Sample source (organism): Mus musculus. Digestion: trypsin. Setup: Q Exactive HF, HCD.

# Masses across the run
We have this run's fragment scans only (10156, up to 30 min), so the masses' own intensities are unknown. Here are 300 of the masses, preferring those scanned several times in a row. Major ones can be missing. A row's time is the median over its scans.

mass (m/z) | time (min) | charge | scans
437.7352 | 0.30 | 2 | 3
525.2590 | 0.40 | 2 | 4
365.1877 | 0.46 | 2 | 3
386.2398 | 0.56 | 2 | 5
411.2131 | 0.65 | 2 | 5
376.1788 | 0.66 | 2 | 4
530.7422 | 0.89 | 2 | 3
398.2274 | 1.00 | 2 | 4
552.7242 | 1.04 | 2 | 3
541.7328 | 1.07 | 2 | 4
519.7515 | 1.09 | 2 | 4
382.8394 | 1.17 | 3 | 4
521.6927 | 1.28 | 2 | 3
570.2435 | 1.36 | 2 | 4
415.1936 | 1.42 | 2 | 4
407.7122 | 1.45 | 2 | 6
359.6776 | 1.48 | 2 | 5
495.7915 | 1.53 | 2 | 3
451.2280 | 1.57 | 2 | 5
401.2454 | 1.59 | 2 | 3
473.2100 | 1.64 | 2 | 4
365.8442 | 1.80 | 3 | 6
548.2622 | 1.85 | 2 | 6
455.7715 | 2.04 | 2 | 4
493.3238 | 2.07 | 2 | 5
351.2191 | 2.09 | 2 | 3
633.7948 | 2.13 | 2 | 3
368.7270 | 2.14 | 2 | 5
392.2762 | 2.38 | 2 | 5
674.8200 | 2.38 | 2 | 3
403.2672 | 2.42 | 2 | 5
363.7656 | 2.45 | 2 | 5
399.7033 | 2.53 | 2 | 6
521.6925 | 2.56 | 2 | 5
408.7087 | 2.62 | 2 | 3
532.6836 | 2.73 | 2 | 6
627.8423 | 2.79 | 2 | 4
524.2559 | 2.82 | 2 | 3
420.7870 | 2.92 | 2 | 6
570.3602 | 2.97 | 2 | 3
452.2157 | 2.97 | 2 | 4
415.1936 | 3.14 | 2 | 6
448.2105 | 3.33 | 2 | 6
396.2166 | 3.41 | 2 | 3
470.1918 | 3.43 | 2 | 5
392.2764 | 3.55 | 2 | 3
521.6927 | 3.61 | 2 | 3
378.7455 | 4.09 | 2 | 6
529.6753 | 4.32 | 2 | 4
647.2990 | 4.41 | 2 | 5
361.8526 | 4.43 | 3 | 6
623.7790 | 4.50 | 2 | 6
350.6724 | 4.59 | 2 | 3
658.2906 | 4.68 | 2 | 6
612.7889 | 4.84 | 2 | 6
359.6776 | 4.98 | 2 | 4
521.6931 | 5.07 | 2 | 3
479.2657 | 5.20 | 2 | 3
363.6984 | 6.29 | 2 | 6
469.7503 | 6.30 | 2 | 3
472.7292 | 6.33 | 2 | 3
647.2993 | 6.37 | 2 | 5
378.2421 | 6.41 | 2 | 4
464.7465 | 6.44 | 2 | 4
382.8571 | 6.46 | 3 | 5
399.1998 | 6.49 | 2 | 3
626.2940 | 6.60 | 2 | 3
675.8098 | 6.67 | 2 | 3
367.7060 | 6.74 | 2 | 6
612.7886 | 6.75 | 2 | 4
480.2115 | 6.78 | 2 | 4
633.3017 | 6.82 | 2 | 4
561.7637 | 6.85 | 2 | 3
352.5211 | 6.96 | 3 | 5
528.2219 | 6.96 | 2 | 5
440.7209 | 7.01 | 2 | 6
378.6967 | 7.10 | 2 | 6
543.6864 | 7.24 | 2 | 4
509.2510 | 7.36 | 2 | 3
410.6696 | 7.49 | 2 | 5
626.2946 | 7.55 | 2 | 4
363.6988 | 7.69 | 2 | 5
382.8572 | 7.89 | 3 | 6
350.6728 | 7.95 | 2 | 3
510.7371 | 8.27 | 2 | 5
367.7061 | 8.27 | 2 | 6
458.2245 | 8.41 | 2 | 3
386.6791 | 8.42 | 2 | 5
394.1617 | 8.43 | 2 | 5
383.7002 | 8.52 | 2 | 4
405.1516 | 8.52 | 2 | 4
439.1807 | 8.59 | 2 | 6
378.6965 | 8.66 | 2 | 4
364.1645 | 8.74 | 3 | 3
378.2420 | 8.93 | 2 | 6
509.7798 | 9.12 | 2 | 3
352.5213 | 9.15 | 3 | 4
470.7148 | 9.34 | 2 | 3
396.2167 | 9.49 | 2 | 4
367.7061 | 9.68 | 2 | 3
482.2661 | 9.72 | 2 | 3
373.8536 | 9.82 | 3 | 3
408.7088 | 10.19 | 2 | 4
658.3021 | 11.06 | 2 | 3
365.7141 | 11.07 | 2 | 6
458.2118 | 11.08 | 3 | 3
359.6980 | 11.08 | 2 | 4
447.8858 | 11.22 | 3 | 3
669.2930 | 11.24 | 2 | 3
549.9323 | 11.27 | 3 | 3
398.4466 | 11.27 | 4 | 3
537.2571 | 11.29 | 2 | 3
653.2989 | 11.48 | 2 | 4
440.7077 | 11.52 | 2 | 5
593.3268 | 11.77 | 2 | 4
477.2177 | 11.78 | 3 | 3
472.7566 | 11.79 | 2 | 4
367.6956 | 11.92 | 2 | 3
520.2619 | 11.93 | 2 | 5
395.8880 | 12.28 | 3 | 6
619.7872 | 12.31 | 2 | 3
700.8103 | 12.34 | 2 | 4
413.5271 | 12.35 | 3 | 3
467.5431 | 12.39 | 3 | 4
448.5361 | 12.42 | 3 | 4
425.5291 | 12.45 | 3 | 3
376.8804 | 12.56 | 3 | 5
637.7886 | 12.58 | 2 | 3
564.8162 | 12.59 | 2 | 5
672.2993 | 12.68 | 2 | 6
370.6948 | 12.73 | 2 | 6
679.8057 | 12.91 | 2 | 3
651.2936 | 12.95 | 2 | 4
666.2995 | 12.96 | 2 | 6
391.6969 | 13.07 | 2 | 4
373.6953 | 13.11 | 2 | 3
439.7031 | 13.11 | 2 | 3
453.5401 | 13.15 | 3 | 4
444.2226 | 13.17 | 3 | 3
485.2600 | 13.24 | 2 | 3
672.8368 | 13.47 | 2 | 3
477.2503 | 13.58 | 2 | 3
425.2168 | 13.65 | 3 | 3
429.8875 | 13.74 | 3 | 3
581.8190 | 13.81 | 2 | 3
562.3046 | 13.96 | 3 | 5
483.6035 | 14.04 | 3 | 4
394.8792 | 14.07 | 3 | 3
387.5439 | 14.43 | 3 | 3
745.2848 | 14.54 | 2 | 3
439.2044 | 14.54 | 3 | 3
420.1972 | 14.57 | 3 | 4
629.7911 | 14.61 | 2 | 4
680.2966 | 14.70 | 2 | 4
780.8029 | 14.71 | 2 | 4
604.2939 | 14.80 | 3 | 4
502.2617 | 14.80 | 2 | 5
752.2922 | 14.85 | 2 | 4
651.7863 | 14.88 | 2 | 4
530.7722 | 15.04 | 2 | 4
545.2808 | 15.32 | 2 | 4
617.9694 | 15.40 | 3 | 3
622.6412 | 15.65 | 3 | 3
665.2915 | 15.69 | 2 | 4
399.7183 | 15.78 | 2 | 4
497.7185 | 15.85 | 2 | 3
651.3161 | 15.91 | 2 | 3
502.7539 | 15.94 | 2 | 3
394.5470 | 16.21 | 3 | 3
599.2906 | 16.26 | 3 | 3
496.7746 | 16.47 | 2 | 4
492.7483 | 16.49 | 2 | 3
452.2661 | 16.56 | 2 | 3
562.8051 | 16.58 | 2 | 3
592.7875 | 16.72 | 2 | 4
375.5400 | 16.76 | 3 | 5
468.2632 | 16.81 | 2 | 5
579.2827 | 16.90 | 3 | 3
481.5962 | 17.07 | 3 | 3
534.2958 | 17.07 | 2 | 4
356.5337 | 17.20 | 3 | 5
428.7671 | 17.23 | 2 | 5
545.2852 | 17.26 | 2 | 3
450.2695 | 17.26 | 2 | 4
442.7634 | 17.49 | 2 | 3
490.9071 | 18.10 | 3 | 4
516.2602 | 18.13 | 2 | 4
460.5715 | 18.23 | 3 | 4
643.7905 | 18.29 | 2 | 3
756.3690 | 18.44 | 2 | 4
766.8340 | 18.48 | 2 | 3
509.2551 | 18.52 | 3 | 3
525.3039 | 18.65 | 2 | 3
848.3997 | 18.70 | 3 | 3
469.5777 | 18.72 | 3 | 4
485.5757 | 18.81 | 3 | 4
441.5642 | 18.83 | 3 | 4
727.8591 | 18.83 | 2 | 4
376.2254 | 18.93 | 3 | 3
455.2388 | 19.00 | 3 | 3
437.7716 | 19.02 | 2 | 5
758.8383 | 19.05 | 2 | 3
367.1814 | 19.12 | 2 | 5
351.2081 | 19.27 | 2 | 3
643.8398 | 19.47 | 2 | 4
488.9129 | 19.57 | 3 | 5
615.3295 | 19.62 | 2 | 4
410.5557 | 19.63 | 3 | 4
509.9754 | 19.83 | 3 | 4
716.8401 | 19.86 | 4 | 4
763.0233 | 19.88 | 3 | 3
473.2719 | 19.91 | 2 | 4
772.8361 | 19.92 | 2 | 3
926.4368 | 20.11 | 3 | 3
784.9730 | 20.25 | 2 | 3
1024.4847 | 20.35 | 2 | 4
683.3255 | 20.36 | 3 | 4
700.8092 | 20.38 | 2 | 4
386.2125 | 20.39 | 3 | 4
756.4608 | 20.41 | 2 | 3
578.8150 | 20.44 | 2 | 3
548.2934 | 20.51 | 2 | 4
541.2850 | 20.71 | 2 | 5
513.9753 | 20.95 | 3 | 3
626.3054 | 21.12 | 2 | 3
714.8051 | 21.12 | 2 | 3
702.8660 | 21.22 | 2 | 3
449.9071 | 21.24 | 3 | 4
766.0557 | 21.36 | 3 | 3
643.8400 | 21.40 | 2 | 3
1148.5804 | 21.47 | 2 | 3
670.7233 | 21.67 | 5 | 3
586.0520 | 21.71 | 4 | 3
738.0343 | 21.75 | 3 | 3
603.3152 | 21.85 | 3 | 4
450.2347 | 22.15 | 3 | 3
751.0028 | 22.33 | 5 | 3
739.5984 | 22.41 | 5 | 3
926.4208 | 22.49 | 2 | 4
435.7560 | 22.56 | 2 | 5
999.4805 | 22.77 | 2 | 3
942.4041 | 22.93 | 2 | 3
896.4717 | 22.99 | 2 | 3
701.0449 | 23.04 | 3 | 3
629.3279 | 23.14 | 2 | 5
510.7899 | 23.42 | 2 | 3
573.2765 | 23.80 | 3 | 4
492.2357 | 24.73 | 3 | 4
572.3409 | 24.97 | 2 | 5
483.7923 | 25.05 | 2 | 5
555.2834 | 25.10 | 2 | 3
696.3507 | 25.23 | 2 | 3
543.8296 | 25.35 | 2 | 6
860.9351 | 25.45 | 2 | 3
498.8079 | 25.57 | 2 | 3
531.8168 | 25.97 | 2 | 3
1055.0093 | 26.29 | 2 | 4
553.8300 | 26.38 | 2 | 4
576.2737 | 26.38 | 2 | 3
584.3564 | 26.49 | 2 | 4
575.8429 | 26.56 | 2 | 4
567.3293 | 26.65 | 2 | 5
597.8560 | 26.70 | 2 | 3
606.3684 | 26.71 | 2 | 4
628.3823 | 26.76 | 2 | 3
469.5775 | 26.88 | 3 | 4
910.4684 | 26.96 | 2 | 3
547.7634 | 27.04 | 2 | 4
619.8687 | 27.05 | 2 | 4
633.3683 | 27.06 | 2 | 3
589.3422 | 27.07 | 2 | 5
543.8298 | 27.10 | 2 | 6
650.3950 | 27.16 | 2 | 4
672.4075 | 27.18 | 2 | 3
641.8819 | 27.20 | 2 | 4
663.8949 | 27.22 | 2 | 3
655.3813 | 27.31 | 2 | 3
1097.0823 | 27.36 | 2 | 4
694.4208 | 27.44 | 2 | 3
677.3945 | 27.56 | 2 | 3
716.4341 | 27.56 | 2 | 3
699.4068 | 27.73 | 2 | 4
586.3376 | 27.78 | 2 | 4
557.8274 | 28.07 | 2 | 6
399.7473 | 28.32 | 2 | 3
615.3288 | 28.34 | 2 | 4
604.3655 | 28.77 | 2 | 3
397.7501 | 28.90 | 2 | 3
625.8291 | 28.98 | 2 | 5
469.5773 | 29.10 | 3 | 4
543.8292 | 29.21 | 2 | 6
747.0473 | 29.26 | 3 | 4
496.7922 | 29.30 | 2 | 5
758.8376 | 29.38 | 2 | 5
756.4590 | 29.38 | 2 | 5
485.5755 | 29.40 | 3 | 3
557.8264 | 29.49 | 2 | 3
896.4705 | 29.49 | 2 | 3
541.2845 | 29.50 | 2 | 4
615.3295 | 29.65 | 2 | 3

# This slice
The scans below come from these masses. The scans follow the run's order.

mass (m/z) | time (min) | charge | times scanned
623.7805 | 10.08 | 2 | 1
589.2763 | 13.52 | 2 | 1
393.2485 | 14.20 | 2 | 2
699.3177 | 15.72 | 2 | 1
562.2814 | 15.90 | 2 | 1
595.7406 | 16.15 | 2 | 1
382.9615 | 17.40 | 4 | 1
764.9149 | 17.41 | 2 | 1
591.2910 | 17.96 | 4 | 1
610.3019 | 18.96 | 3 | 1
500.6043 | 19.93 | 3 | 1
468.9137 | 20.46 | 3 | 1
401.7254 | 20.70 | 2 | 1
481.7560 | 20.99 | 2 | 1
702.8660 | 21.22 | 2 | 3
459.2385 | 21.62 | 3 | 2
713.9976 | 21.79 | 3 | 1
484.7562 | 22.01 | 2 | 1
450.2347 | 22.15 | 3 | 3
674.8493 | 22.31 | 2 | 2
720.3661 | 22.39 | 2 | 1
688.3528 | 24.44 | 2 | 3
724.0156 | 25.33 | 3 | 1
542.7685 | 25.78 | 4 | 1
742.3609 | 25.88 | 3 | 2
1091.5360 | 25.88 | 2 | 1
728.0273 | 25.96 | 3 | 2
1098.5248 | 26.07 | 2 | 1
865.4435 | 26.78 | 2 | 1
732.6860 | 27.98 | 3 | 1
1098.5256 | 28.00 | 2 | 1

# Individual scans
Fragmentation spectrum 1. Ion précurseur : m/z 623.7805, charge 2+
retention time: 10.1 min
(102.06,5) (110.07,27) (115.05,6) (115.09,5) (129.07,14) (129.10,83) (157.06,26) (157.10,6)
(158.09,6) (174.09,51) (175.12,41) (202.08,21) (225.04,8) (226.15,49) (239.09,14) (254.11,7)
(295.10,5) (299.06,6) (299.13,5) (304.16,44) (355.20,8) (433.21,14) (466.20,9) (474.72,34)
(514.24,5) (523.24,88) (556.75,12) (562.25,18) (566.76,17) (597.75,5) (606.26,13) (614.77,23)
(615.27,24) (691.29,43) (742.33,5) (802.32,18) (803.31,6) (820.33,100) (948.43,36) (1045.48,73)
Proposed peptide: NSPKEEEEER (prob. 99%)
Annotation: y1 = 175.12, y2 = 304.16, y3 = 433.21, y4 = 562.25, y5 = 691.29, y6 = 820.33, y7 = 948.43, y7^2 = 474.72, y8 = 1045.48, y8^2 = 523.24, y9^2 = 566.76, b2 = 202.08, b3 = 299.13, y1-NH3 = 158.09, y6-H2O = 802.32, y7-NH3^2 = 466.20, y8-H2O^2 = 514.24, a2 = 174.09, p-H2O^2 = 614.77, p-NH3^2 = 615.27, PK internal = 226.15, PKE internal = 355.20, PKEEEE internal = 742.33, imm(E) = 102.06

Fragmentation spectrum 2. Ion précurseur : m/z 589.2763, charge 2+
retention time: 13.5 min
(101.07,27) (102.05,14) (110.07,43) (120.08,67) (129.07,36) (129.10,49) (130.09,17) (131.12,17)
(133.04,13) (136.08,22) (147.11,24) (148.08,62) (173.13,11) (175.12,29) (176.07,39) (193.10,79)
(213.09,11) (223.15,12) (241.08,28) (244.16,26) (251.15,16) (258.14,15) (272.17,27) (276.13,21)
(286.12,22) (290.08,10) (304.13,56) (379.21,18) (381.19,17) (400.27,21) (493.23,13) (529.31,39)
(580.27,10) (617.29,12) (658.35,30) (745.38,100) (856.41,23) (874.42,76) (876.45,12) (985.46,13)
Proposed peptide: (+27.99)-FQESEERPK (prob. 90%)
Annotation: y1 = 147.11, y2 = 244.16, y3 = 400.27, y4 = 529.31, y5 = 658.35, y6 = 745.38, y7 = 874.42, b1 = 176.07, b2 = 304.13, y1-H2O = 129.10, y1-NH3 = 130.09, y7-H2O = 856.41, y8-NH3 = 985.46, y8-NH3^2 = 493.23, b2-H2O = 286.12, a1 = 148.08, a2 = 276.13, p-H2O^2 = 580.27, imm(Q) = 101.07, imm(E) = 102.05, imm(F) = 120.08

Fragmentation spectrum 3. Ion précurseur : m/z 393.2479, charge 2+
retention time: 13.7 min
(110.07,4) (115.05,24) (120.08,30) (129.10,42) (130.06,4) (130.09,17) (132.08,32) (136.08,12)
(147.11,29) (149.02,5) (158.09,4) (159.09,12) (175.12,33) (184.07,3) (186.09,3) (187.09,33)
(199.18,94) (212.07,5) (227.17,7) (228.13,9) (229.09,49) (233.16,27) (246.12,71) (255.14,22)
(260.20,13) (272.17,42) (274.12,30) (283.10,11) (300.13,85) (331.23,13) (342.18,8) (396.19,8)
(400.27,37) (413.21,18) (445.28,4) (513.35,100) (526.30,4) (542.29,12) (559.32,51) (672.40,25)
Proposed peptide: LLNNAIK (prob. 50%) / LINNAIK (prob. 50%)
The I/L forms fit the peaks equally well.
Annotation (best match): y1 = 147.11, y2 = 260.20, y3 = 331.23, y4 = 445.28, y5 = 559.32, y6 = 672.40, b2 = 227.17, b5 = 526.30, y1-H2O = 129.10, y1-NH3 = 130.09, y5-NH3 = 542.29, a2 = 199.18, NNA internal = 300.13, LNN internal = 342.18, LNNA internal = 413.21

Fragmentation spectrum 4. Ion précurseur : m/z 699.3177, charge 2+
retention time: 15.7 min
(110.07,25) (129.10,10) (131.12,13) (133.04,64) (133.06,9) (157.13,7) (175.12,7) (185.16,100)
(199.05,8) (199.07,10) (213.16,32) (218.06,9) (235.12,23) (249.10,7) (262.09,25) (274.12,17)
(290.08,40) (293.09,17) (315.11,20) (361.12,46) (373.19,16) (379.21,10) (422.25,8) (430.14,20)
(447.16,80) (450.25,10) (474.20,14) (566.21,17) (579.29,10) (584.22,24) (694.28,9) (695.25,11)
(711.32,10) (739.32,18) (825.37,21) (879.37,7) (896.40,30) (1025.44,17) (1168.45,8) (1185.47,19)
Proposed peptide: VLC(+57.02)EALQHPGC(+57.02)N (prob. 99%)
Annotation: y1 = 133.06, y2 = 293.09, y4 = 447.16, y5 = 584.22, y7 = 825.37, y8 = 896.40, y9 = 1025.44, y10 = 1185.47, b2 = 213.16, b3 = 373.19, y4-NH3 = 430.14, y8-NH3 = 879.37, y10-NH3 = 1168.45, a2 = 185.16, GC(+57.02) internal = 218.06, HP internal = 235.12, C(+57.02)E-CO internal = 262.09, LC(+57.02) internal = 274.12, C(+57.02)E internal = 290.08, PGC(+57.02) internal = 315.11, C(+57.02)EA internal = 361.12, LQH internal = 379.21, ALQH internal = 450.25, LC(+57.02)EA internal = 474.20, imm(H) = 110.07, imm(C(cam)) = 133.04

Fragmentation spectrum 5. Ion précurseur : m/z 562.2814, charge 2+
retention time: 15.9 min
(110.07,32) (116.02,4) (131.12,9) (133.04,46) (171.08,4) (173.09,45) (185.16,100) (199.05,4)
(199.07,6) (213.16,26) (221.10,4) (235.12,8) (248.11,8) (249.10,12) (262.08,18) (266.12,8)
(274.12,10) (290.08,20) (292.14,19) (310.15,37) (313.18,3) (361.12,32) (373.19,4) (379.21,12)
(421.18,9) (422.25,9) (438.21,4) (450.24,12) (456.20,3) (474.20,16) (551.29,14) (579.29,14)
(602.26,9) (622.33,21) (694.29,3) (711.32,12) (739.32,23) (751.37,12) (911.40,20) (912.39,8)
Against scan 4, the neutral mass is about 274.07 Da lighter. Recurring here: that scan's b2 and b3. Moved by the same mass: that scan's y4 to 173.09 (y2 here), y5 to 310.15 (y3 here), y7 to 551.29 (y5 here), y8 to 622.33 (y6 here), y9 to 751.37 (y7 here).
Proposed peptide: VLC(+57.02)EALQHPG (prob. 99%)
Annotation: y2 = 173.09, y3 = 310.15, y4 = 438.21, y5 = 551.29, y6 = 622.33, y7 = 751.37, y8 = 911.40, y8^2 = 456.20, b2 = 213.16, b3 = 373.19, y3-H2O = 292.14, y4-NH3 = 421.18, a2 = 185.16, HP internal = 235.12, C(+57.02)E-CO internal = 262.08, QH internal = 266.12, LC(+57.02) internal = 274.12, C(+57.02)E internal = 290.08, ALQ internal = 313.18, C(+57.02)EA internal = 361.12, LQH internal = 379.21, ALQH internal = 450.24, LC(+57.02)EA internal = 474.20, imm(H) = 110.07, imm(C(cam)) = 133.04

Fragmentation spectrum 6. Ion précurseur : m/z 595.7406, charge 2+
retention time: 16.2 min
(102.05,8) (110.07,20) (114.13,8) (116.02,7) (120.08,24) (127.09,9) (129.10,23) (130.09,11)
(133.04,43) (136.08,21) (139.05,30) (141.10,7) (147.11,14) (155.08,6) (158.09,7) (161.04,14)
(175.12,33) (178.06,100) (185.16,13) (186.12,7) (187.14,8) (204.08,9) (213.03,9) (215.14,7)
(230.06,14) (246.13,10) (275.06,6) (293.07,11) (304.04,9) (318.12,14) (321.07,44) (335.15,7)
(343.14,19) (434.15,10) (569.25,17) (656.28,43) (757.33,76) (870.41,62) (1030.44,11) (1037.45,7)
Proposed peptide: C(+57.02)C(+57.02)LTSSFC(+57.02)R (prob. 99%)
Annotation: y1 = 175.12, y2 = 335.15, y4 = 569.25, y5 = 656.28, y6 = 757.33, y7 = 870.41, y8 = 1030.44, b2 = 321.07, b3 = 434.15, y1-NH3 = 158.09, y2-NH3 = 318.12, a1 = 133.04, a2 = 293.07, LT-CO internal = 187.14, LT internal = 215.14, imm(F) = 120.08

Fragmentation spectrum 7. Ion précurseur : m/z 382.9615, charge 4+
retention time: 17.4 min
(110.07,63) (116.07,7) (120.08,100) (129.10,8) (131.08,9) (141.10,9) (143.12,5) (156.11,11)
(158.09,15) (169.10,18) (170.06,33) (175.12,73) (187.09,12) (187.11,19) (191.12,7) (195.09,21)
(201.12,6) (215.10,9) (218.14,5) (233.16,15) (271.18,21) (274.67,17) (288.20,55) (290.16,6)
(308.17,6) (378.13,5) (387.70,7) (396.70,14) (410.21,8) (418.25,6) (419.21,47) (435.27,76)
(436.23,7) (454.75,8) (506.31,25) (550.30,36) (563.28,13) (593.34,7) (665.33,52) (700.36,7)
Proposed peptide: HGLQK(+57.02)TDVSAFLR (prob. 50%) / HGLQKTD(+57.02)VSAFLR (prob. 20%)
Localization is not certain.
Annotation (best match): y1 = 175.12, y2 = 288.20, y3 = 435.27, y3^2 = 218.14, y4 = 506.31, y5 = 593.34, b2 = 195.09, b3 = 308.17, b4 = 436.23, b7^2 = 419.21, y1-NH3 = 158.09, y2-NH3 = 271.18, y3-NH3 = 418.25, b3-H2O = 290.16, b7-H2O^2 = 410.21, VS-H2O internal = 169.10, VS internal = 187.11, DV internal = 215.10, imm(H) = 110.07, imm(F) = 120.08

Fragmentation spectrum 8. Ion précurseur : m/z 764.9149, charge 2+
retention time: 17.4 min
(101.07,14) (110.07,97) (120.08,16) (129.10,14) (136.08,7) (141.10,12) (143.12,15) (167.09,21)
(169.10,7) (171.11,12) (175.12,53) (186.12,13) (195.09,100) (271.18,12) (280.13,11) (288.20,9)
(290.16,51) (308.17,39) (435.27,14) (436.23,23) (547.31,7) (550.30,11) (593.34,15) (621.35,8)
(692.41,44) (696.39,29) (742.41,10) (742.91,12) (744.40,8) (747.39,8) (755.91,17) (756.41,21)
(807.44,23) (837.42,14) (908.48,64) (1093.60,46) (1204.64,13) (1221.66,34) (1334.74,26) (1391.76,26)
Proposed peptide: HGLQK(+57.02)TDVSAFLR (prob. 90%)
Annotation: y1 = 175.12, y2 = 288.20, y3 = 435.27, y5 = 593.34, y6 = 692.41, y7 = 807.44, y8 = 908.48, y9 = 1093.60, y9^2 = 547.31, y10 = 1221.66, y11 = 1334.74, y12 = 1391.76, y12^2 = 696.39, b2 = 195.09, b3 = 308.17, b4 = 436.23, b5 = 621.35, b7 = 837.42, y2-NH3 = 271.18, y10-NH3 = 1204.64, b3-H2O = 290.16, a2 = 167.09, p-H2O^2 = 755.91, p-NH3^2 = 756.41, GL-CO internal = 143.12, GL internal = 171.11, imm(Q) = 101.07, imm(H) = 110.07, imm(F) = 120.08

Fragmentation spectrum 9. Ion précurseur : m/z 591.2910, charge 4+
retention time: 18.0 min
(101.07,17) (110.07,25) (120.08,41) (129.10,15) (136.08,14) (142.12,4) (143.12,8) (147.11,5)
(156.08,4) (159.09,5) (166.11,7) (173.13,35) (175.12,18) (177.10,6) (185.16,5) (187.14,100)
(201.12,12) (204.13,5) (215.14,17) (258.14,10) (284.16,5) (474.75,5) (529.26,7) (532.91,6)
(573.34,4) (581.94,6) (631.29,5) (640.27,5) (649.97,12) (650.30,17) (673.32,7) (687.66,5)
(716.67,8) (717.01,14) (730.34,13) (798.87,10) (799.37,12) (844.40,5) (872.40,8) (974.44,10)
Proposed peptide: TLSLGFFHNSPK(+57.02)EEEEERR (prob. 20%) / TLSLGFFHNSPKE(+57.02)EEEERR (prob. 10%) / TLSLGFFHNSPKEE(+57.02)EEERR (prob. 10%) / TLSLGFFHNSPKEEE(+57.02)EERR (prob. 10%)
Localization is not certain.
Annotation (best match): y1 = 175.12, y2^2 = 166.11, y10^2 = 673.32, y11^2 = 730.34, y12^2 = 798.87, y12^3 = 532.91, y13^2 = 872.40, y13^3 = 581.94, y15^2 = 974.44, y15^3 = 649.97, y16^3 = 687.66, y17^3 = 716.67, b2 = 215.14, b3-H2O = 284.16, a2 = 187.14, LS-CO internal = 173.13, LS internal = 201.12, SLG internal = 258.14, imm(H) = 110.07, imm(F) = 120.08, y15^3+i = 650.30, y17^3+i = 717.01, y12^2+i = 799.37

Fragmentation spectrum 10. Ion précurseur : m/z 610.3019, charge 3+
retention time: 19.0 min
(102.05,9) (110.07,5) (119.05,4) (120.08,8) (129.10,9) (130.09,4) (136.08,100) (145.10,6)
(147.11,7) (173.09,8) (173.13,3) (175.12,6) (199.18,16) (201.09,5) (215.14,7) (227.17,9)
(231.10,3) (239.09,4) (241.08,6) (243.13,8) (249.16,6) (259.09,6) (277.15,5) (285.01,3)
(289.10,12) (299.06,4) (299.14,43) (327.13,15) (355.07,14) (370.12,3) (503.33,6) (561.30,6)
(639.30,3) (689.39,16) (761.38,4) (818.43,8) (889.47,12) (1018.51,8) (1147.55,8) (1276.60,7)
Proposed peptide: YYLLEEEAEGETVRK (prob. 99%)
Annotation: y1 = 147.11, y4 = 503.33, y6 = 689.39, y7 = 818.43, y8 = 889.47, y9 = 1018.51, y10 = 1147.55, y11 = 1276.60, b2 = 327.13, y1-H2O = 129.10, y1-NH3 = 130.09, a2 = 299.14, EA-CO internal = 173.09, LL-CO internal = 199.18, EA internal = 201.09, LE-CO internal = 215.14, LL internal = 227.17, ET internal = 231.10, EE-H2O internal = 241.08, LE internal = 243.13, YL-CO internal = 249.16, EE internal = 259.09, YL internal = 277.15, imm(E) = 102.05, imm(Y) = 136.08

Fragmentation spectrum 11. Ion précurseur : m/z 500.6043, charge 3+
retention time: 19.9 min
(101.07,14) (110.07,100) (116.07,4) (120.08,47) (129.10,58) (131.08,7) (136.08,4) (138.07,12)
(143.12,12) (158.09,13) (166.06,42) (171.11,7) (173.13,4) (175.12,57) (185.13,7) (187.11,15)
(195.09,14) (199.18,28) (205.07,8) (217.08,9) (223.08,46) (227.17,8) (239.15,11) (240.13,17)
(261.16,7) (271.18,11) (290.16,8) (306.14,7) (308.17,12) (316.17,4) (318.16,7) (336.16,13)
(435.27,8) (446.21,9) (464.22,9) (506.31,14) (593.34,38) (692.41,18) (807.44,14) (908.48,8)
Compared with scan 8, this peptide measures about 29.02 Da lighter. Recurring here: that scan's y1, y3, y5, y6, y7 and y8. Shifted by that mass: that scan's b2 to 166.06 (b1 here).
Proposed peptide: (+27.99)-HGLQKTDVSAFLR (prob. 90%)
Annotation: y1 = 175.12, y3 = 435.27, y4 = 506.31, y5 = 593.34, y6 = 692.41, y7 = 807.44, y8 = 908.48, b1 = 166.06, b2 = 223.08, b3 = 336.16, b4 = 464.22, y1-NH3 = 158.09, y2-NH3 = 271.18, b2-H2O = 205.07, b3-H2O = 318.16, b4-H2O = 446.21, a1 = 138.07, a2 = 195.09, a3 = 308.17, GL-CO internal = 143.12, GL internal = 171.11, VS internal = 187.11, TD internal = 217.08, FL internal = 261.16, SAF internal = 306.14, imm(Q) = 101.07, imm(H) = 110.07, imm(F) = 120.08

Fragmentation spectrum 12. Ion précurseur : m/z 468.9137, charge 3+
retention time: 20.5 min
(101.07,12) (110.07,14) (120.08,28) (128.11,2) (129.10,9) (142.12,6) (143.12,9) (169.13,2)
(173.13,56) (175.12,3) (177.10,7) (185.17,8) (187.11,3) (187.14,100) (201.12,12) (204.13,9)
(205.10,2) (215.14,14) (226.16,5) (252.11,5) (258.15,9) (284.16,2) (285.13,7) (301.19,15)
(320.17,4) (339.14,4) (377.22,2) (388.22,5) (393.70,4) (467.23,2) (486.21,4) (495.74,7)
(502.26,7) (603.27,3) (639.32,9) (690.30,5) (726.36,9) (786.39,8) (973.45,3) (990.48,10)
Proposed peptide: unassigned

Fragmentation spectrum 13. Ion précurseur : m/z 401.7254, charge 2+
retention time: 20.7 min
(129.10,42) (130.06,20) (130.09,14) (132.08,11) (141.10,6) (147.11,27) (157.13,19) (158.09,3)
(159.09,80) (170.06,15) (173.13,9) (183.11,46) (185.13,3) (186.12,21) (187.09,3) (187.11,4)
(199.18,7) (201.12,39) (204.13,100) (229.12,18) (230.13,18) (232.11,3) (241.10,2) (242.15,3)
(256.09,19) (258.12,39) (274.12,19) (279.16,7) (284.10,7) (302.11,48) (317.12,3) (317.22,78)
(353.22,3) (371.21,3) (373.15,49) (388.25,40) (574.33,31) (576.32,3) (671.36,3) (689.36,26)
Proposed peptide: LDWALGK (prob. 99%)
Annotation: y1 = 147.11, y2 = 204.13, y3 = 317.22, y4 = 388.25, y5 = 574.33, y6 = 689.36, b2 = 229.12, y1-H2O = 129.10, y1-NH3 = 130.09, y2-H2O = 186.12, y2-NH3 = 187.11, y5-NH3^2 = 279.16, a2 = 201.12, AL-CO internal = 157.13, AL internal = 185.13, WA-CO internal = 230.13, ALG internal = 242.15, WA internal = 258.12, DW-CO internal = 274.12, DW internal = 302.11, WAL internal = 371.21, DWA internal = 373.15, imm(W) = 159.09

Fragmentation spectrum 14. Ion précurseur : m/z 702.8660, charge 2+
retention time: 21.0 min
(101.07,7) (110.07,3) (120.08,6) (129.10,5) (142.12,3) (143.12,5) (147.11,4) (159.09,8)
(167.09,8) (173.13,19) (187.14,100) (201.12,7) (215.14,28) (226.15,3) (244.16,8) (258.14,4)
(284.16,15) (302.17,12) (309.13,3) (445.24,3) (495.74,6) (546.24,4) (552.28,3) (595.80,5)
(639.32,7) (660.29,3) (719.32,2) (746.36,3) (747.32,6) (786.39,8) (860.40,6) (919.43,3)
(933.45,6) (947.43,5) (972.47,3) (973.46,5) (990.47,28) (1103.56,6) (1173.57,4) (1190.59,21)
Proposed peptide: TLSLGFFH(+57.02)NSPK (prob. 90%)
Annotation: y1 = 147.11, y2 = 244.16, y4 = 445.24, y5 = 639.32, y6 = 786.39, y7 = 933.45, y8 = 990.47, y8^2 = 495.74, y9 = 1103.56, y9^2 = 552.28, y10 = 1190.59, y10^2 = 595.80, b2 = 215.14, b3 = 302.17, y1-H2O = 129.10, y2-H2O = 226.15, y8-H2O = 972.47, y10-NH3 = 1173.57, b3-H2O = 284.16, a2 = 187.14, LS-CO internal = 173.13, LS internal = 201.12, SLG internal = 258.14, H(+57.02)N internal = 309.13, GFFH(+57.02) internal = 546.24, imm(H) = 110.07, imm(F) = 120.08

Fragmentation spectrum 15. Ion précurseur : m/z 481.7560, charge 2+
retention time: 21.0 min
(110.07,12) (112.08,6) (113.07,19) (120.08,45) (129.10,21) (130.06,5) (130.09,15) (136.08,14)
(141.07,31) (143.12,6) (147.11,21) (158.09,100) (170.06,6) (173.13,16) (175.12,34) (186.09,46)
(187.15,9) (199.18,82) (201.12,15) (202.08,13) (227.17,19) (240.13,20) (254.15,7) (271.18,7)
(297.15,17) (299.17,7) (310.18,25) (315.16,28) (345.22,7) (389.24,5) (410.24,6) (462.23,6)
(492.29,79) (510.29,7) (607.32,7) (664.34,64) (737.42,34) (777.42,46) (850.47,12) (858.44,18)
Proposed peptide: NALGDFGIR (prob. 99%)
Annotation: y1 = 175.12, y3 = 345.22, y4 = 492.29, y5 = 607.32, y6 = 664.34, y7 = 777.42, b2 = 186.09, b3 = 299.17, a2 = 158.09, a3 = 271.18, imm(F) = 120.08

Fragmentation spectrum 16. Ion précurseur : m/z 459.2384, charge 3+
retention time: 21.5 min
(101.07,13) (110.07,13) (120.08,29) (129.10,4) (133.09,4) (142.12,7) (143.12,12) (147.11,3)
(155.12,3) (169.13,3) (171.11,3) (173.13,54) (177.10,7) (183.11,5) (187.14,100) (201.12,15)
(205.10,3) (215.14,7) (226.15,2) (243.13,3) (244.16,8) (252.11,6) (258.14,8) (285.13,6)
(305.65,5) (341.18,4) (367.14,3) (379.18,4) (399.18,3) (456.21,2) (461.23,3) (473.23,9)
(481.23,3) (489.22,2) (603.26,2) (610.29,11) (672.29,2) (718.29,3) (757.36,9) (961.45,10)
Against scan 14, the neutral mass is about 29.02 Da lighter. Recurring here: that scan's b2, y1 and y2. Moved by the same mass, divided by the ion's charge: scan 14's y5 to 610.29, y6 to 757.36, y8 to 961.45, y8^2 to 481.23.
Proposed peptide: TLSLGFFHNS(+27.99)PK (prob. 90%)
Annotation: y1 = 147.11, y2 = 244.16, y4 = 473.23, y5 = 610.29, y5^2 = 305.65, y6 = 757.36, y6^2 = 379.18, y8 = 961.45, y8^2 = 481.23, b2 = 215.14, y1-H2O = 129.10, y2-H2O = 226.15, y3-H2O = 341.18, y4-NH3 = 456.21, a2 = 187.14, LG-CO internal = 143.12, LG internal = 171.11, LS-CO internal = 173.13, GF-CO internal = 177.10, LS-H2O internal = 183.11, LS internal = 201.12, GF internal = 205.10, HN internal = 252.11, SLG internal = 258.14, FH internal = 285.13, HNS(+27.99) internal = 367.14, FHN internal = 399.18, GFFH internal = 489.22, imm(H) = 110.07, imm(F) = 120.08

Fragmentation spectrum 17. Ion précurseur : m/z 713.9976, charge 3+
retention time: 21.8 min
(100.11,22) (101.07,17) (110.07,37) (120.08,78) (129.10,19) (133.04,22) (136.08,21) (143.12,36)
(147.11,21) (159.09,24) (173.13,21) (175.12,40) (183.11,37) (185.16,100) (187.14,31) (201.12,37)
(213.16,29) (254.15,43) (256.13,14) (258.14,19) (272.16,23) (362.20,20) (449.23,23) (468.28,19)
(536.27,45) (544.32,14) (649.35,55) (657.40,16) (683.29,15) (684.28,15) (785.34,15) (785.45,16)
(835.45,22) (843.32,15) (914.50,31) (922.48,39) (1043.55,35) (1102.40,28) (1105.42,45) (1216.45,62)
Proposed peptide: GLSHQC(+57.02)C(+57.02)FDISSVLSSSQK (prob. 99%)
Annotation: y1 = 147.11, y3 = 362.20, y4 = 449.23, y5 = 536.27, y6 = 649.35, y8 = 835.45, y9 = 922.48, b3 = 258.14, b6 = 683.29, b7 = 843.32, b9 = 1105.42, y1-H2O = 129.10, a2 = 143.12, imm(Q) = 101.07, imm(H) = 110.07, imm(F) = 120.08, imm(C(cam)) = 133.04

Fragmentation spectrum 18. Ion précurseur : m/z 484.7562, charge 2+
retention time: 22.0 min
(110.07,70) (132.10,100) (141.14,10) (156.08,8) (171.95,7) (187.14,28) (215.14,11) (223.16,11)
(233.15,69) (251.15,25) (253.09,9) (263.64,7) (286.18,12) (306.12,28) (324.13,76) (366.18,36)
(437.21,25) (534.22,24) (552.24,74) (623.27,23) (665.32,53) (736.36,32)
Proposed peptide: ADHLDLATL (prob. 99%)
Annotation: y1 = 132.10, y2 = 233.15, b3 = 324.13, b4 = 437.21, b5 = 552.24, b6 = 665.32, b7 = 736.36, y2-H2O = 215.14, y3-H2O = 286.18, b3-H2O = 306.12, b5-H2O = 534.22, HL-CO internal = 223.16, HL internal = 251.15, DH internal = 253.09, DHL internal = 366.18, imm(H) = 110.07

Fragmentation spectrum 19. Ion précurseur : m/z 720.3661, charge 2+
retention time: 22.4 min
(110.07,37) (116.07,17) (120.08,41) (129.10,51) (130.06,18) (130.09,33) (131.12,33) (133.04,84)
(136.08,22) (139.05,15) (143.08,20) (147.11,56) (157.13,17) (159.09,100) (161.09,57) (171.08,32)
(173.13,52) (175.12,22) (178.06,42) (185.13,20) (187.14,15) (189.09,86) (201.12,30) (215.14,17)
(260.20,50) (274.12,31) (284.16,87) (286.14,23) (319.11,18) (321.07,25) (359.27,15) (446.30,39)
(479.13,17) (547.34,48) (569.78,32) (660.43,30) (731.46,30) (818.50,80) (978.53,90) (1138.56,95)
Proposed peptide: TSIC(+57.02)C(+57.02)SALTSVLK (prob. 99%)
Annotation: y1 = 147.11, y2 = 260.20, y3 = 359.27, y4 = 446.30, y5 = 547.34, y6 = 660.43, y7 = 731.46, y8 = 818.50, y9 = 978.53, y10 = 1138.56, y10^2 = 569.78, b2 = 189.09, y1-H2O = 129.10, y1-NH3 = 130.09, b2-H2O = 171.08, b3-H2O = 284.16, a2 = 161.09, AL-CO internal = 157.13, SI-CO internal = 173.13, AL internal = 185.13, LT-CO internal = 187.14, SI internal = 201.12, LT internal = 215.14, IC(+57.02) internal = 274.12, C(+57.02)SA internal = 319.11, C(+57.02)C(+57.02) internal = 321.07, C(+57.02)C(+57.02)SA internal = 479.13, imm(C(cam)) = 133.04

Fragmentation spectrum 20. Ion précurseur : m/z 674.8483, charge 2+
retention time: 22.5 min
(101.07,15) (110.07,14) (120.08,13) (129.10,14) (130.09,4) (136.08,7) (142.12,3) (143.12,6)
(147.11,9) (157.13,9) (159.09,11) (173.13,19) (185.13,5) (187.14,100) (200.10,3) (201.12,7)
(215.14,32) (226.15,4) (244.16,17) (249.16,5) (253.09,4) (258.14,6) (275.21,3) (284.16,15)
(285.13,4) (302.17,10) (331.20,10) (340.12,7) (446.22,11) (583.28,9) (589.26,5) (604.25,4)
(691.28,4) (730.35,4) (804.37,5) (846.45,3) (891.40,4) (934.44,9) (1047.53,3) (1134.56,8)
Compared with scan 14, this peptide measures about 56.04 Da lighter. Shared peaks include that scan's b2, b3, y1 and y2. Moved by the same mass: scan 14's y5 to 583.28, y6 to 730.35, y8 to 934.44, y9 to 1047.53, y10 to 1134.56.
Proposed peptide: TLSLGFFHN(+0.98)SPK (prob. 99%)
Annotation: y1 = 147.11, y2 = 244.16, y3 = 331.20, y4 = 446.22, y5 = 583.28, y6 = 730.35, y8 = 934.44, y9 = 1047.53, y10 = 1134.56, b2 = 215.14, b3 = 302.17, y1-H2O = 129.10, y1-NH3 = 130.09, y2-H2O = 226.15, b3-H2O = 284.16, a2 = 187.14, LS-CO internal = 173.13, LS internal = 201.12, HN(+0.98) internal = 253.09, SLG internal = 258.14, FH internal = 285.13, HN(+0.98)S internal = 340.12, imm(H) = 110.07, imm(F) = 120.08

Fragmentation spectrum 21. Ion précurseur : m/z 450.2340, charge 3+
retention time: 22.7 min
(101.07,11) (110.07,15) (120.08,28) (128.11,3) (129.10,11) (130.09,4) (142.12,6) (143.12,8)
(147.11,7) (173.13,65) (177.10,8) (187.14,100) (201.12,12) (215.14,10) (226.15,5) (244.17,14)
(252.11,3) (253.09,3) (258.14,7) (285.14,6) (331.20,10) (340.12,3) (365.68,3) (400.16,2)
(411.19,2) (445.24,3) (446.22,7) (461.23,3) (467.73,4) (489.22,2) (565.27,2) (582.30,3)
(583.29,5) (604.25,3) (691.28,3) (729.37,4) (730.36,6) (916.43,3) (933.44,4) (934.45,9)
The same neutral mass as scan 20, at another charge and at about the same time. Shared peaks include scan 20's b2, y1, y2, y3, y4, y5, y6 and y8.
Proposed peptide: TLSLGFFHN(+0.98)SPK (prob. 98%)
Annotation: y1 = 147.11, y2 = 244.17, y3 = 331.20, y4 = 446.22, y5 = 583.29, y6 = 730.36, y6^2 = 365.68, y8 = 934.45, y8^2 = 467.73, b2 = 215.14, y1-H2O = 129.10, y1-NH3 = 130.09, y2-H2O = 226.15, y5-H2O = 565.27, y8-H2O = 916.43, a2 = 187.14, LS-CO internal = 173.13, LS internal = 201.12, HN(+0.98) internal = 253.09, SLG internal = 258.14, FH internal = 285.14, HN(+0.98)S internal = 340.12, FHN(+0.98) internal = 400.16, GFFH internal = 489.22, imm(H) = 110.07, imm(F) = 120.08

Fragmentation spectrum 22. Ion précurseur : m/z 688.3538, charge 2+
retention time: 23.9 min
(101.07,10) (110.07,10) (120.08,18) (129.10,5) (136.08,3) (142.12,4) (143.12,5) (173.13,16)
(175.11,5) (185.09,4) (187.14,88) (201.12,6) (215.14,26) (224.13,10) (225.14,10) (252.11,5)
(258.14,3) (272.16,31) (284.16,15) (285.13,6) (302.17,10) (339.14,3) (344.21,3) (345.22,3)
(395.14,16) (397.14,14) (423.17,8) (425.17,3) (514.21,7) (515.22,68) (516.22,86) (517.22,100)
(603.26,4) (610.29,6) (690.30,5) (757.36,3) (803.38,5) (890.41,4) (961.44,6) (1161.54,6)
Proposed peptide: no confident match

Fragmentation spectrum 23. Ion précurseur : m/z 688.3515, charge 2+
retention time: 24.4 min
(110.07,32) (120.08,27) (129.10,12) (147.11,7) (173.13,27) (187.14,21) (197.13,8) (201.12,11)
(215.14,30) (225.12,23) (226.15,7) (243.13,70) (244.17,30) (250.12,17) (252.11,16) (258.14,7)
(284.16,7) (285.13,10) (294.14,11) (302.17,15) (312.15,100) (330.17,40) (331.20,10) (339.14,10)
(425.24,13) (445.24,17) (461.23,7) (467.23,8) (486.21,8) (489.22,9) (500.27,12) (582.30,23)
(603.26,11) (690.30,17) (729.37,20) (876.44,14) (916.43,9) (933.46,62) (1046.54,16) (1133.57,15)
Compared with scan 14, the neutral mass is about 29.03 Da lighter. The peaks in common include that scan's y1, y2 and y4.
Proposed peptide: (+27.99)-TLSLGFFHNSPK (prob. 85%)
Annotation: y1 = 147.11, y2 = 244.17, y3 = 331.20, y4 = 445.24, y5 = 582.30, y6 = 729.37, y7 = 876.44, y8 = 933.46, y8^2 = 467.23, y9 = 1046.54, y10 = 1133.57, b2 = 243.13, b3 = 330.17, b5 = 500.27, y1-H2O = 129.10, y2-H2O = 226.15, y8-NH3 = 916.43, b2-H2O = 225.12, b3-H2O = 312.15, b4-H2O = 425.24, a2 = 215.14, a3 = 302.17, LS-CO internal = 173.13, LS internal = 201.12, HN internal = 252.11, SLG internal = 258.14, FH internal = 285.13, HNS internal = 339.14, FHNS internal = 486.21, GFFH internal = 489.22, imm(H) = 110.07, imm(F) = 120.08

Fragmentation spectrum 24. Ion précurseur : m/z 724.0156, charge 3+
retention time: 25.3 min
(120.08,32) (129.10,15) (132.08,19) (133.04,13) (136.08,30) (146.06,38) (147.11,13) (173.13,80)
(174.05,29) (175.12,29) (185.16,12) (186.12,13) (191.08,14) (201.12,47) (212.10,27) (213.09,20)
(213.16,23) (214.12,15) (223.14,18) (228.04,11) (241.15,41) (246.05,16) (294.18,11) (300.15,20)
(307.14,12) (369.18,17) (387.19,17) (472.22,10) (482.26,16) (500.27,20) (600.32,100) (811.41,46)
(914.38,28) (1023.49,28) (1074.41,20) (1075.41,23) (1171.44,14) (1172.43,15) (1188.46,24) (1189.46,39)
Proposed peptide: SLADLIVSC(+57.02)WPDPNPPVC(+57.02)K at M+2 (prob. 90%)
Annotation: y1 = 147.11, y2 = 307.14, y5 = 600.32, y7 = 811.41, y9 = 1023.49, b2 = 201.12, b4 = 387.19, b5 = 500.27, y1-H2O = 129.10, b4-H2O = 369.18, b5-H2O = 482.26, a2 = 173.13, PPV internal = 294.18, LAD internal = 300.15, imm(C(cam)) = 133.04

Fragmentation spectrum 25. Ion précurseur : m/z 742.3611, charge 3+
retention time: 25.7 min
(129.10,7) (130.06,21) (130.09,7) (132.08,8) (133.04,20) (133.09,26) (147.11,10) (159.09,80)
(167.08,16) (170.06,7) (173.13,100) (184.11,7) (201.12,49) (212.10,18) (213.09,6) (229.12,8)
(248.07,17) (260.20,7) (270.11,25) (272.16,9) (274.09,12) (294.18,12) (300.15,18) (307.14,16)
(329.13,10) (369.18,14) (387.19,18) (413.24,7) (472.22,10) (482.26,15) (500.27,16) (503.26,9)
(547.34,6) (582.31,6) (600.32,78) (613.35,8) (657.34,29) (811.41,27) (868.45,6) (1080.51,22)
Proposed peptide: SLADLIVSC(+57.02)WPD(+57.02)PNPPVC(+57.02)K (prob. 75%)
Annotation: y1 = 147.11, y2 = 307.14, y4 = 503.26, y5 = 600.32, y7 = 811.41, y9 = 1080.51, b2 = 201.12, b3 = 272.16, b4 = 387.19, b5 = 500.27, b6 = 613.35, y1-H2O = 129.10, y1-NH3 = 130.09, b4-H2O = 369.18, b5-H2O = 482.26, a2 = 173.13, PN-CO internal = 184.11, PN internal = 212.10, DL internal = 229.12, SC(+57.02) internal = 248.07, PD(+57.02) internal = 270.11, PPV internal = 294.18, LAD internal = 300.15, LADL internal = 413.24, imm(C(cam)) = 133.04, imm(W) = 159.09

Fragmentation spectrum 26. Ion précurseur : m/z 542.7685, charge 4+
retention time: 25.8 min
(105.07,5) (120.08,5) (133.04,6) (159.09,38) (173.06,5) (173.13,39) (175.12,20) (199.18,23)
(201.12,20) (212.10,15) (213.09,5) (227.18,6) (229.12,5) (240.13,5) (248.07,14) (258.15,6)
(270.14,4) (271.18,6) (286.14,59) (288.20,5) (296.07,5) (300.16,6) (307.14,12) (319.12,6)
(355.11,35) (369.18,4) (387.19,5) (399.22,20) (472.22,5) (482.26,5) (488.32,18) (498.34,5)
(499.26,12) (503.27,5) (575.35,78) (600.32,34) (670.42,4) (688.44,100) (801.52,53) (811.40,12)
Proposed peptide: SLADLIVSC(+57.02)WPDPNPPVC(+57.02)K (prob. 90%)
Annotation: y2 = 307.14, y4 = 503.27, y5 = 600.32, b2 = 201.12, b4 = 387.19, b4-H2O = 369.18, b5-H2O = 482.26, a2 = 173.13, LAD internal = 300.16, imm(C(cam)) = 133.04, imm(W) = 159.09

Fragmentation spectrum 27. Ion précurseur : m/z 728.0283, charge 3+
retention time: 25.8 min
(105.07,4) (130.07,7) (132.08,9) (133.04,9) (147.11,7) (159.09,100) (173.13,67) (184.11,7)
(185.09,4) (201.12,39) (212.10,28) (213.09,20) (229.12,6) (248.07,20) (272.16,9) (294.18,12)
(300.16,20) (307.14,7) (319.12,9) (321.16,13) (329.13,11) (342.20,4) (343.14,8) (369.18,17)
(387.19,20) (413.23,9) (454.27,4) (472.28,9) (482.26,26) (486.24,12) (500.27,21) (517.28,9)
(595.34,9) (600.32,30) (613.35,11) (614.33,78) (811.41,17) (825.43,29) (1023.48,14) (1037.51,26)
Relative to scan 26, the neutral mass is about 14.02 Da heavier. The peaks in common include scan 26's b2 and b4. Moved by the same mass: scan 26's y2 to 321.16, y4 to 517.28, y5 to 614.33.
Proposed peptide: SLADLIVSC(+57.02)WPDPNPPVC(+71.04)K (prob. 90%)
Annotation: y1 = 147.11, y2 = 321.16, y4 = 517.28, y5 = 614.33, y7 = 825.43, y9 = 1037.51, b2 = 201.12, b3 = 272.16, b4 = 387.19, b5 = 500.27, b6 = 613.35, b4-H2O = 369.18, b5-H2O = 482.26, b6-H2O = 595.34, a2 = 173.13, a5 = 472.28, PN-CO internal = 184.11, PD-CO internal = 185.09, PN internal = 212.10, PD internal = 213.09, DL internal = 229.12, SC(+57.02) internal = 248.07, PPV internal = 294.18, LAD internal = 300.16, DLI internal = 342.20, imm(C(cam)) = 133.04, imm(W) = 159.09

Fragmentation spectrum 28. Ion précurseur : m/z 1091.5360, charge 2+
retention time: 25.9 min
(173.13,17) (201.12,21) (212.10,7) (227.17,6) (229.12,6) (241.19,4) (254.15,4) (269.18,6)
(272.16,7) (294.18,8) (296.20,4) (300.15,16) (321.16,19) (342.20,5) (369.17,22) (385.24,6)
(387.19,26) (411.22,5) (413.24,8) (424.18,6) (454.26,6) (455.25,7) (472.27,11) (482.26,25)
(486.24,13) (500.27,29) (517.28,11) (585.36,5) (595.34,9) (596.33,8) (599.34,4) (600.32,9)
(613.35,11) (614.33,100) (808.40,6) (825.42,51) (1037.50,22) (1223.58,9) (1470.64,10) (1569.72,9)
Same neutral mass as scan 27, in a different charge state and at about the same time. Recurring here: scan 27's b4, b5, b6, y2, y4, y5, y7 and y9.
Proposed peptide: SLADLIVSC(+57.02)WPDPNPPVC(+71.04)K (prob. 75%)
Annotation: y2 = 321.16, y4 = 517.28, y5 = 614.33, y7 = 825.42, y9 = 1037.50, y10 = 1223.58, y12 = 1470.64, y13 = 1569.72, b2 = 201.12, b3 = 272.16, b4 = 387.19, b5 = 500.27, b6 = 613.35, y7-NH3 = 808.40, b3-H2O = 254.15, b4-H2O = 369.17, b5-H2O = 482.26, b6-H2O = 595.34, a2 = 173.13, a5 = 472.27, a6 = 585.36, PN internal = 212.10, LI internal = 227.17, DL internal = 229.12, PPV internal = 294.18, LAD internal = 300.15, DLI internal = 342.20, LADL internal = 413.24, PDPN internal = 424.18

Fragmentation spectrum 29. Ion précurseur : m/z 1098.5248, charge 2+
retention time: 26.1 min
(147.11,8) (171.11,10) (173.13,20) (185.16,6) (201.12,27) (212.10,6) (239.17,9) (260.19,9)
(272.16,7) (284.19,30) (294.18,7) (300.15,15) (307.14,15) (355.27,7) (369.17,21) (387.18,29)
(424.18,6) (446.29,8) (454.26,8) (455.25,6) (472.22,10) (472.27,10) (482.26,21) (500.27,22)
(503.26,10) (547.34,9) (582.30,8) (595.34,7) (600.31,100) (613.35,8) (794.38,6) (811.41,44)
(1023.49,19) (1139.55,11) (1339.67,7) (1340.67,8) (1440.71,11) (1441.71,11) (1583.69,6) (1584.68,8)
Compared with scan 26, the neutral mass is about 27.99 Da heavier. Recurring here: scan 26's b2, b4, y2, y4 and y5.
Proposed peptide: SLADLIVS(+27.99)C(+57.02)WPDPNPPVC(+57.02)K (prob. 85%)
Annotation: y1 = 147.11, y2 = 307.14, y4 = 503.26, y5 = 600.31, y7 = 811.41, y9 = 1023.49, y13 = 1583.69, b2 = 201.12, b3 = 272.16, b4 = 387.18, b5 = 500.27, b6 = 613.35, y7-NH3 = 794.38, b4-H2O = 369.17, b5-H2O = 482.26, b6-H2O = 595.34, a2 = 173.13, a5 = 472.27, PN internal = 212.10, PPV internal = 294.18, LAD internal = 300.15, PDPN internal = 424.18, y13+i = 1584.68

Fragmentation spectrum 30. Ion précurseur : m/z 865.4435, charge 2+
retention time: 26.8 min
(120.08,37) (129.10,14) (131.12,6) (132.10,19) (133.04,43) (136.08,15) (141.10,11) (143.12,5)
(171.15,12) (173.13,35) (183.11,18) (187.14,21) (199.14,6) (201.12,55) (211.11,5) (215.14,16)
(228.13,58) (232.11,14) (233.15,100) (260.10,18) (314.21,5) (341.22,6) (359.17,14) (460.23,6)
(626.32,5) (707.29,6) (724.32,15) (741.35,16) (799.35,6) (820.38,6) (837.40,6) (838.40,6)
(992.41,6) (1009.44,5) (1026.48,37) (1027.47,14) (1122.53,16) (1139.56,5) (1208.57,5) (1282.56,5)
Proposed peptide: LNLGNNDLGDLC(+57.02)VVTL (prob. 99%)
Annotation: y1 = 132.10, y2 = 233.15, b2 = 228.13, b3 = 341.22, b6 = 626.32, b7 = 741.35, b10 = 1026.48, b11 = 1139.56, y2-H2O = 215.14, y3-H2O = 314.21, b2-NH3 = 211.11, b7-NH3 = 724.32, b8-NH3 = 837.40, b10-NH3 = 1009.44, b11-NH3 = 1122.53, b12-NH3 = 1282.56, VV-CO internal = 171.15, VT-CO internal = 173.13, VT-H2O internal = 183.11, VV internal = 199.14, VT internal = 201.12, C(+57.02)V-CO internal = 232.11, C(+57.02)V internal = 260.10, C(+57.02)VV internal = 359.17, imm(C(cam)) = 133.04

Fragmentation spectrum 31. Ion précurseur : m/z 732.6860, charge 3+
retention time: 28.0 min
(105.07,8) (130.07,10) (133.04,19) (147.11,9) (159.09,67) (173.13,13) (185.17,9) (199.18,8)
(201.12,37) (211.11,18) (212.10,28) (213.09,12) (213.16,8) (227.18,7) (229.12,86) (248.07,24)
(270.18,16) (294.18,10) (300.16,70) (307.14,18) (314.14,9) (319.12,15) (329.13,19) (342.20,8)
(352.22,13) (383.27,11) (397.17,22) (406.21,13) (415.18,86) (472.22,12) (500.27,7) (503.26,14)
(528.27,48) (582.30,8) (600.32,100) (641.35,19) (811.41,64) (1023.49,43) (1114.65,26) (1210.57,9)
Same neutral mass as scan 29, in a different charge state, but 2 min later. A modification may sit on another residue here, which would move the fragments between the two sites. Shared peaks include scan 29's y1, y2, y4, y5, y7 and y9.
Proposed peptide: (+27.99)-SLADLIVSC(+57.02)WPDPNPPVC(+57.02)K (prob. 85%)
Annotation: y1 = 147.11, y2 = 307.14, y3 = 406.21, y4 = 503.26, y5 = 600.32, y7 = 811.41, y9 = 1023.49, b2 = 229.12, b3 = 300.16, b4 = 415.18, b5 = 528.27, b6 = 641.35, b2-H2O = 211.11, b4-H2O = 397.17, a2 = 201.12, a5 = 500.27, IV-CO internal = 185.17, LI-CO internal = 199.18, PN internal = 212.10, PD internal = 213.09, IV internal = 213.16, LI internal = 227.18, SC(+57.02) internal = 248.07, PPV internal = 294.18, DLI internal = 342.20, imm(C(cam)) = 133.04, imm(W) = 159.09

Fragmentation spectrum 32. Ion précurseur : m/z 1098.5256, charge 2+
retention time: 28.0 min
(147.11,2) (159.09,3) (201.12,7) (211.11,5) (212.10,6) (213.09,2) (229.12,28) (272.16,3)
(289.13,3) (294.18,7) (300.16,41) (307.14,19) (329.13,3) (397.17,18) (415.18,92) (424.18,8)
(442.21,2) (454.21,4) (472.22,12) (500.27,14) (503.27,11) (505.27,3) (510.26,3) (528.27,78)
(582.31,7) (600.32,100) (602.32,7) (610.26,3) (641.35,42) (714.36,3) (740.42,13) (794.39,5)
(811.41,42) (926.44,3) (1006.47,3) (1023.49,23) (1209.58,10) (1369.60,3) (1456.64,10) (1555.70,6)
Same neutral mass as scan 31, in a different charge state and at about the same time. Shared peaks include scan 31's b5, b6, y1, y2, y4, y5, y7 and y9.
Proposed peptide: (+27.99)-SLADLIVSC(+57.02)WPDPNPPVC(+57.02)K (prob. 90%)
Annotation: y1 = 147.11, y2 = 307.14, y4 = 503.27, y5 = 600.32, y6 = 714.36, y7 = 811.41, y8 = 926.44, y9 = 1023.49, y10 = 1209.58, y11 = 1369.60, y12 = 1456.64, y13 = 1555.70, b2 = 229.12, b3 = 300.16, b4 = 415.18, b5 = 528.27, b6 = 641.35, b7 = 740.42, y2-H2O = 289.13, y7-NH3 = 794.39, y9-NH3 = 1006.47, b2-H2O = 211.11, b4-H2O = 397.17, b5-H2O = 510.26, a2 = 201.12, a3 = 272.16, a5 = 500.27, PN internal = 212.10, PD internal = 213.09, PPV internal = 294.18, PDPN internal = 424.18, PPVC(+57.02) internal = 454.21, PNPPV internal = 505.27, imm(W) = 159.09

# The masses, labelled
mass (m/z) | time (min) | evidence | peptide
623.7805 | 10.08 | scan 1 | NSPKEEEEER
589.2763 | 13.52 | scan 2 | (+27.99)-FQESEERPK
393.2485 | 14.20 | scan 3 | LLNNAIK (I or L uncertain)
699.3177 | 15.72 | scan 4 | VLC(+57.02)EALQHPGC(+57.02)N
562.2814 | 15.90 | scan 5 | VLC(+57.02)EALQHPG
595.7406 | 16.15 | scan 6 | C(+57.02)C(+57.02)LTSSFC(+57.02)R
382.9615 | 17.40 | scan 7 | HGLQK(+57.02)TDVSAFLR (uncertain)
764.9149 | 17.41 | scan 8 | HGLQK(+57.02)TDVSAFLR
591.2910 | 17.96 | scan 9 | TLSLGFFHNSPK(+57.02)EEEEERR (only a guess)
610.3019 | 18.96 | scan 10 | YYLLEEEAEGETVRK
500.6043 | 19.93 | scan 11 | (+27.99)-HGLQKTDVSAFLR
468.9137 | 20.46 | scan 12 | not assigned
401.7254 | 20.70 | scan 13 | LDWALGK
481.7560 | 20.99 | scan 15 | NALGDFGIR
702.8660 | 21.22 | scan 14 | TLSLGFFH(+57.02)NSPK
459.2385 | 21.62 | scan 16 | TLSLGFFHNS(+27.99)PK
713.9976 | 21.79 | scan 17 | GLSHQC(+57.02)C(+57.02)FDISSVLSSSQK
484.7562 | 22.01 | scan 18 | ADHLDLATL
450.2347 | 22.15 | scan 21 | TLSLGFFHN(+0.98)SPK
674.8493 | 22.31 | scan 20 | TLSLGFFHN(+0.98)SPK
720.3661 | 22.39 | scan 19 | TSIC(+57.02)C(+57.02)SALTSVLK
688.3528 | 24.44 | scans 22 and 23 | (+27.99)-TLSLGFFHNSPK
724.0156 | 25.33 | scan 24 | SLADLIVSC(+57.02)WPDPNPPVC(+57.02)K at M+2
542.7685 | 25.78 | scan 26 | SLADLIVSC(+57.02)WPDPNPPVC(+57.02)K
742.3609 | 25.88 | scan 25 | SLADLIVSC(+57.02)WPD(+57.02)PNPPVC(+57.02)K (uncertain)
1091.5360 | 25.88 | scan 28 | SLADLIVSC(+57.02)WPDPNPPVC(+71.04)K (uncertain)
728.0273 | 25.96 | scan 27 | SLADLIVSC(+57.02)WPDPNPPVC(+71.04)K
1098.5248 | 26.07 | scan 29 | SLADLIVS(+27.99)C(+57.02)WPDPNPPVC(+57.02)K
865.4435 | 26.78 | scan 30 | LNLGNNDLGDLC(+57.02)VVTL
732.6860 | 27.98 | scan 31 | (+27.99)-SLADLIVSC(+57.02)WPDPNPPVC(+57.02)K
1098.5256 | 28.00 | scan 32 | (+27.99)-SLADLIVSC(+57.02)WPDPNPPVC(+57.02)K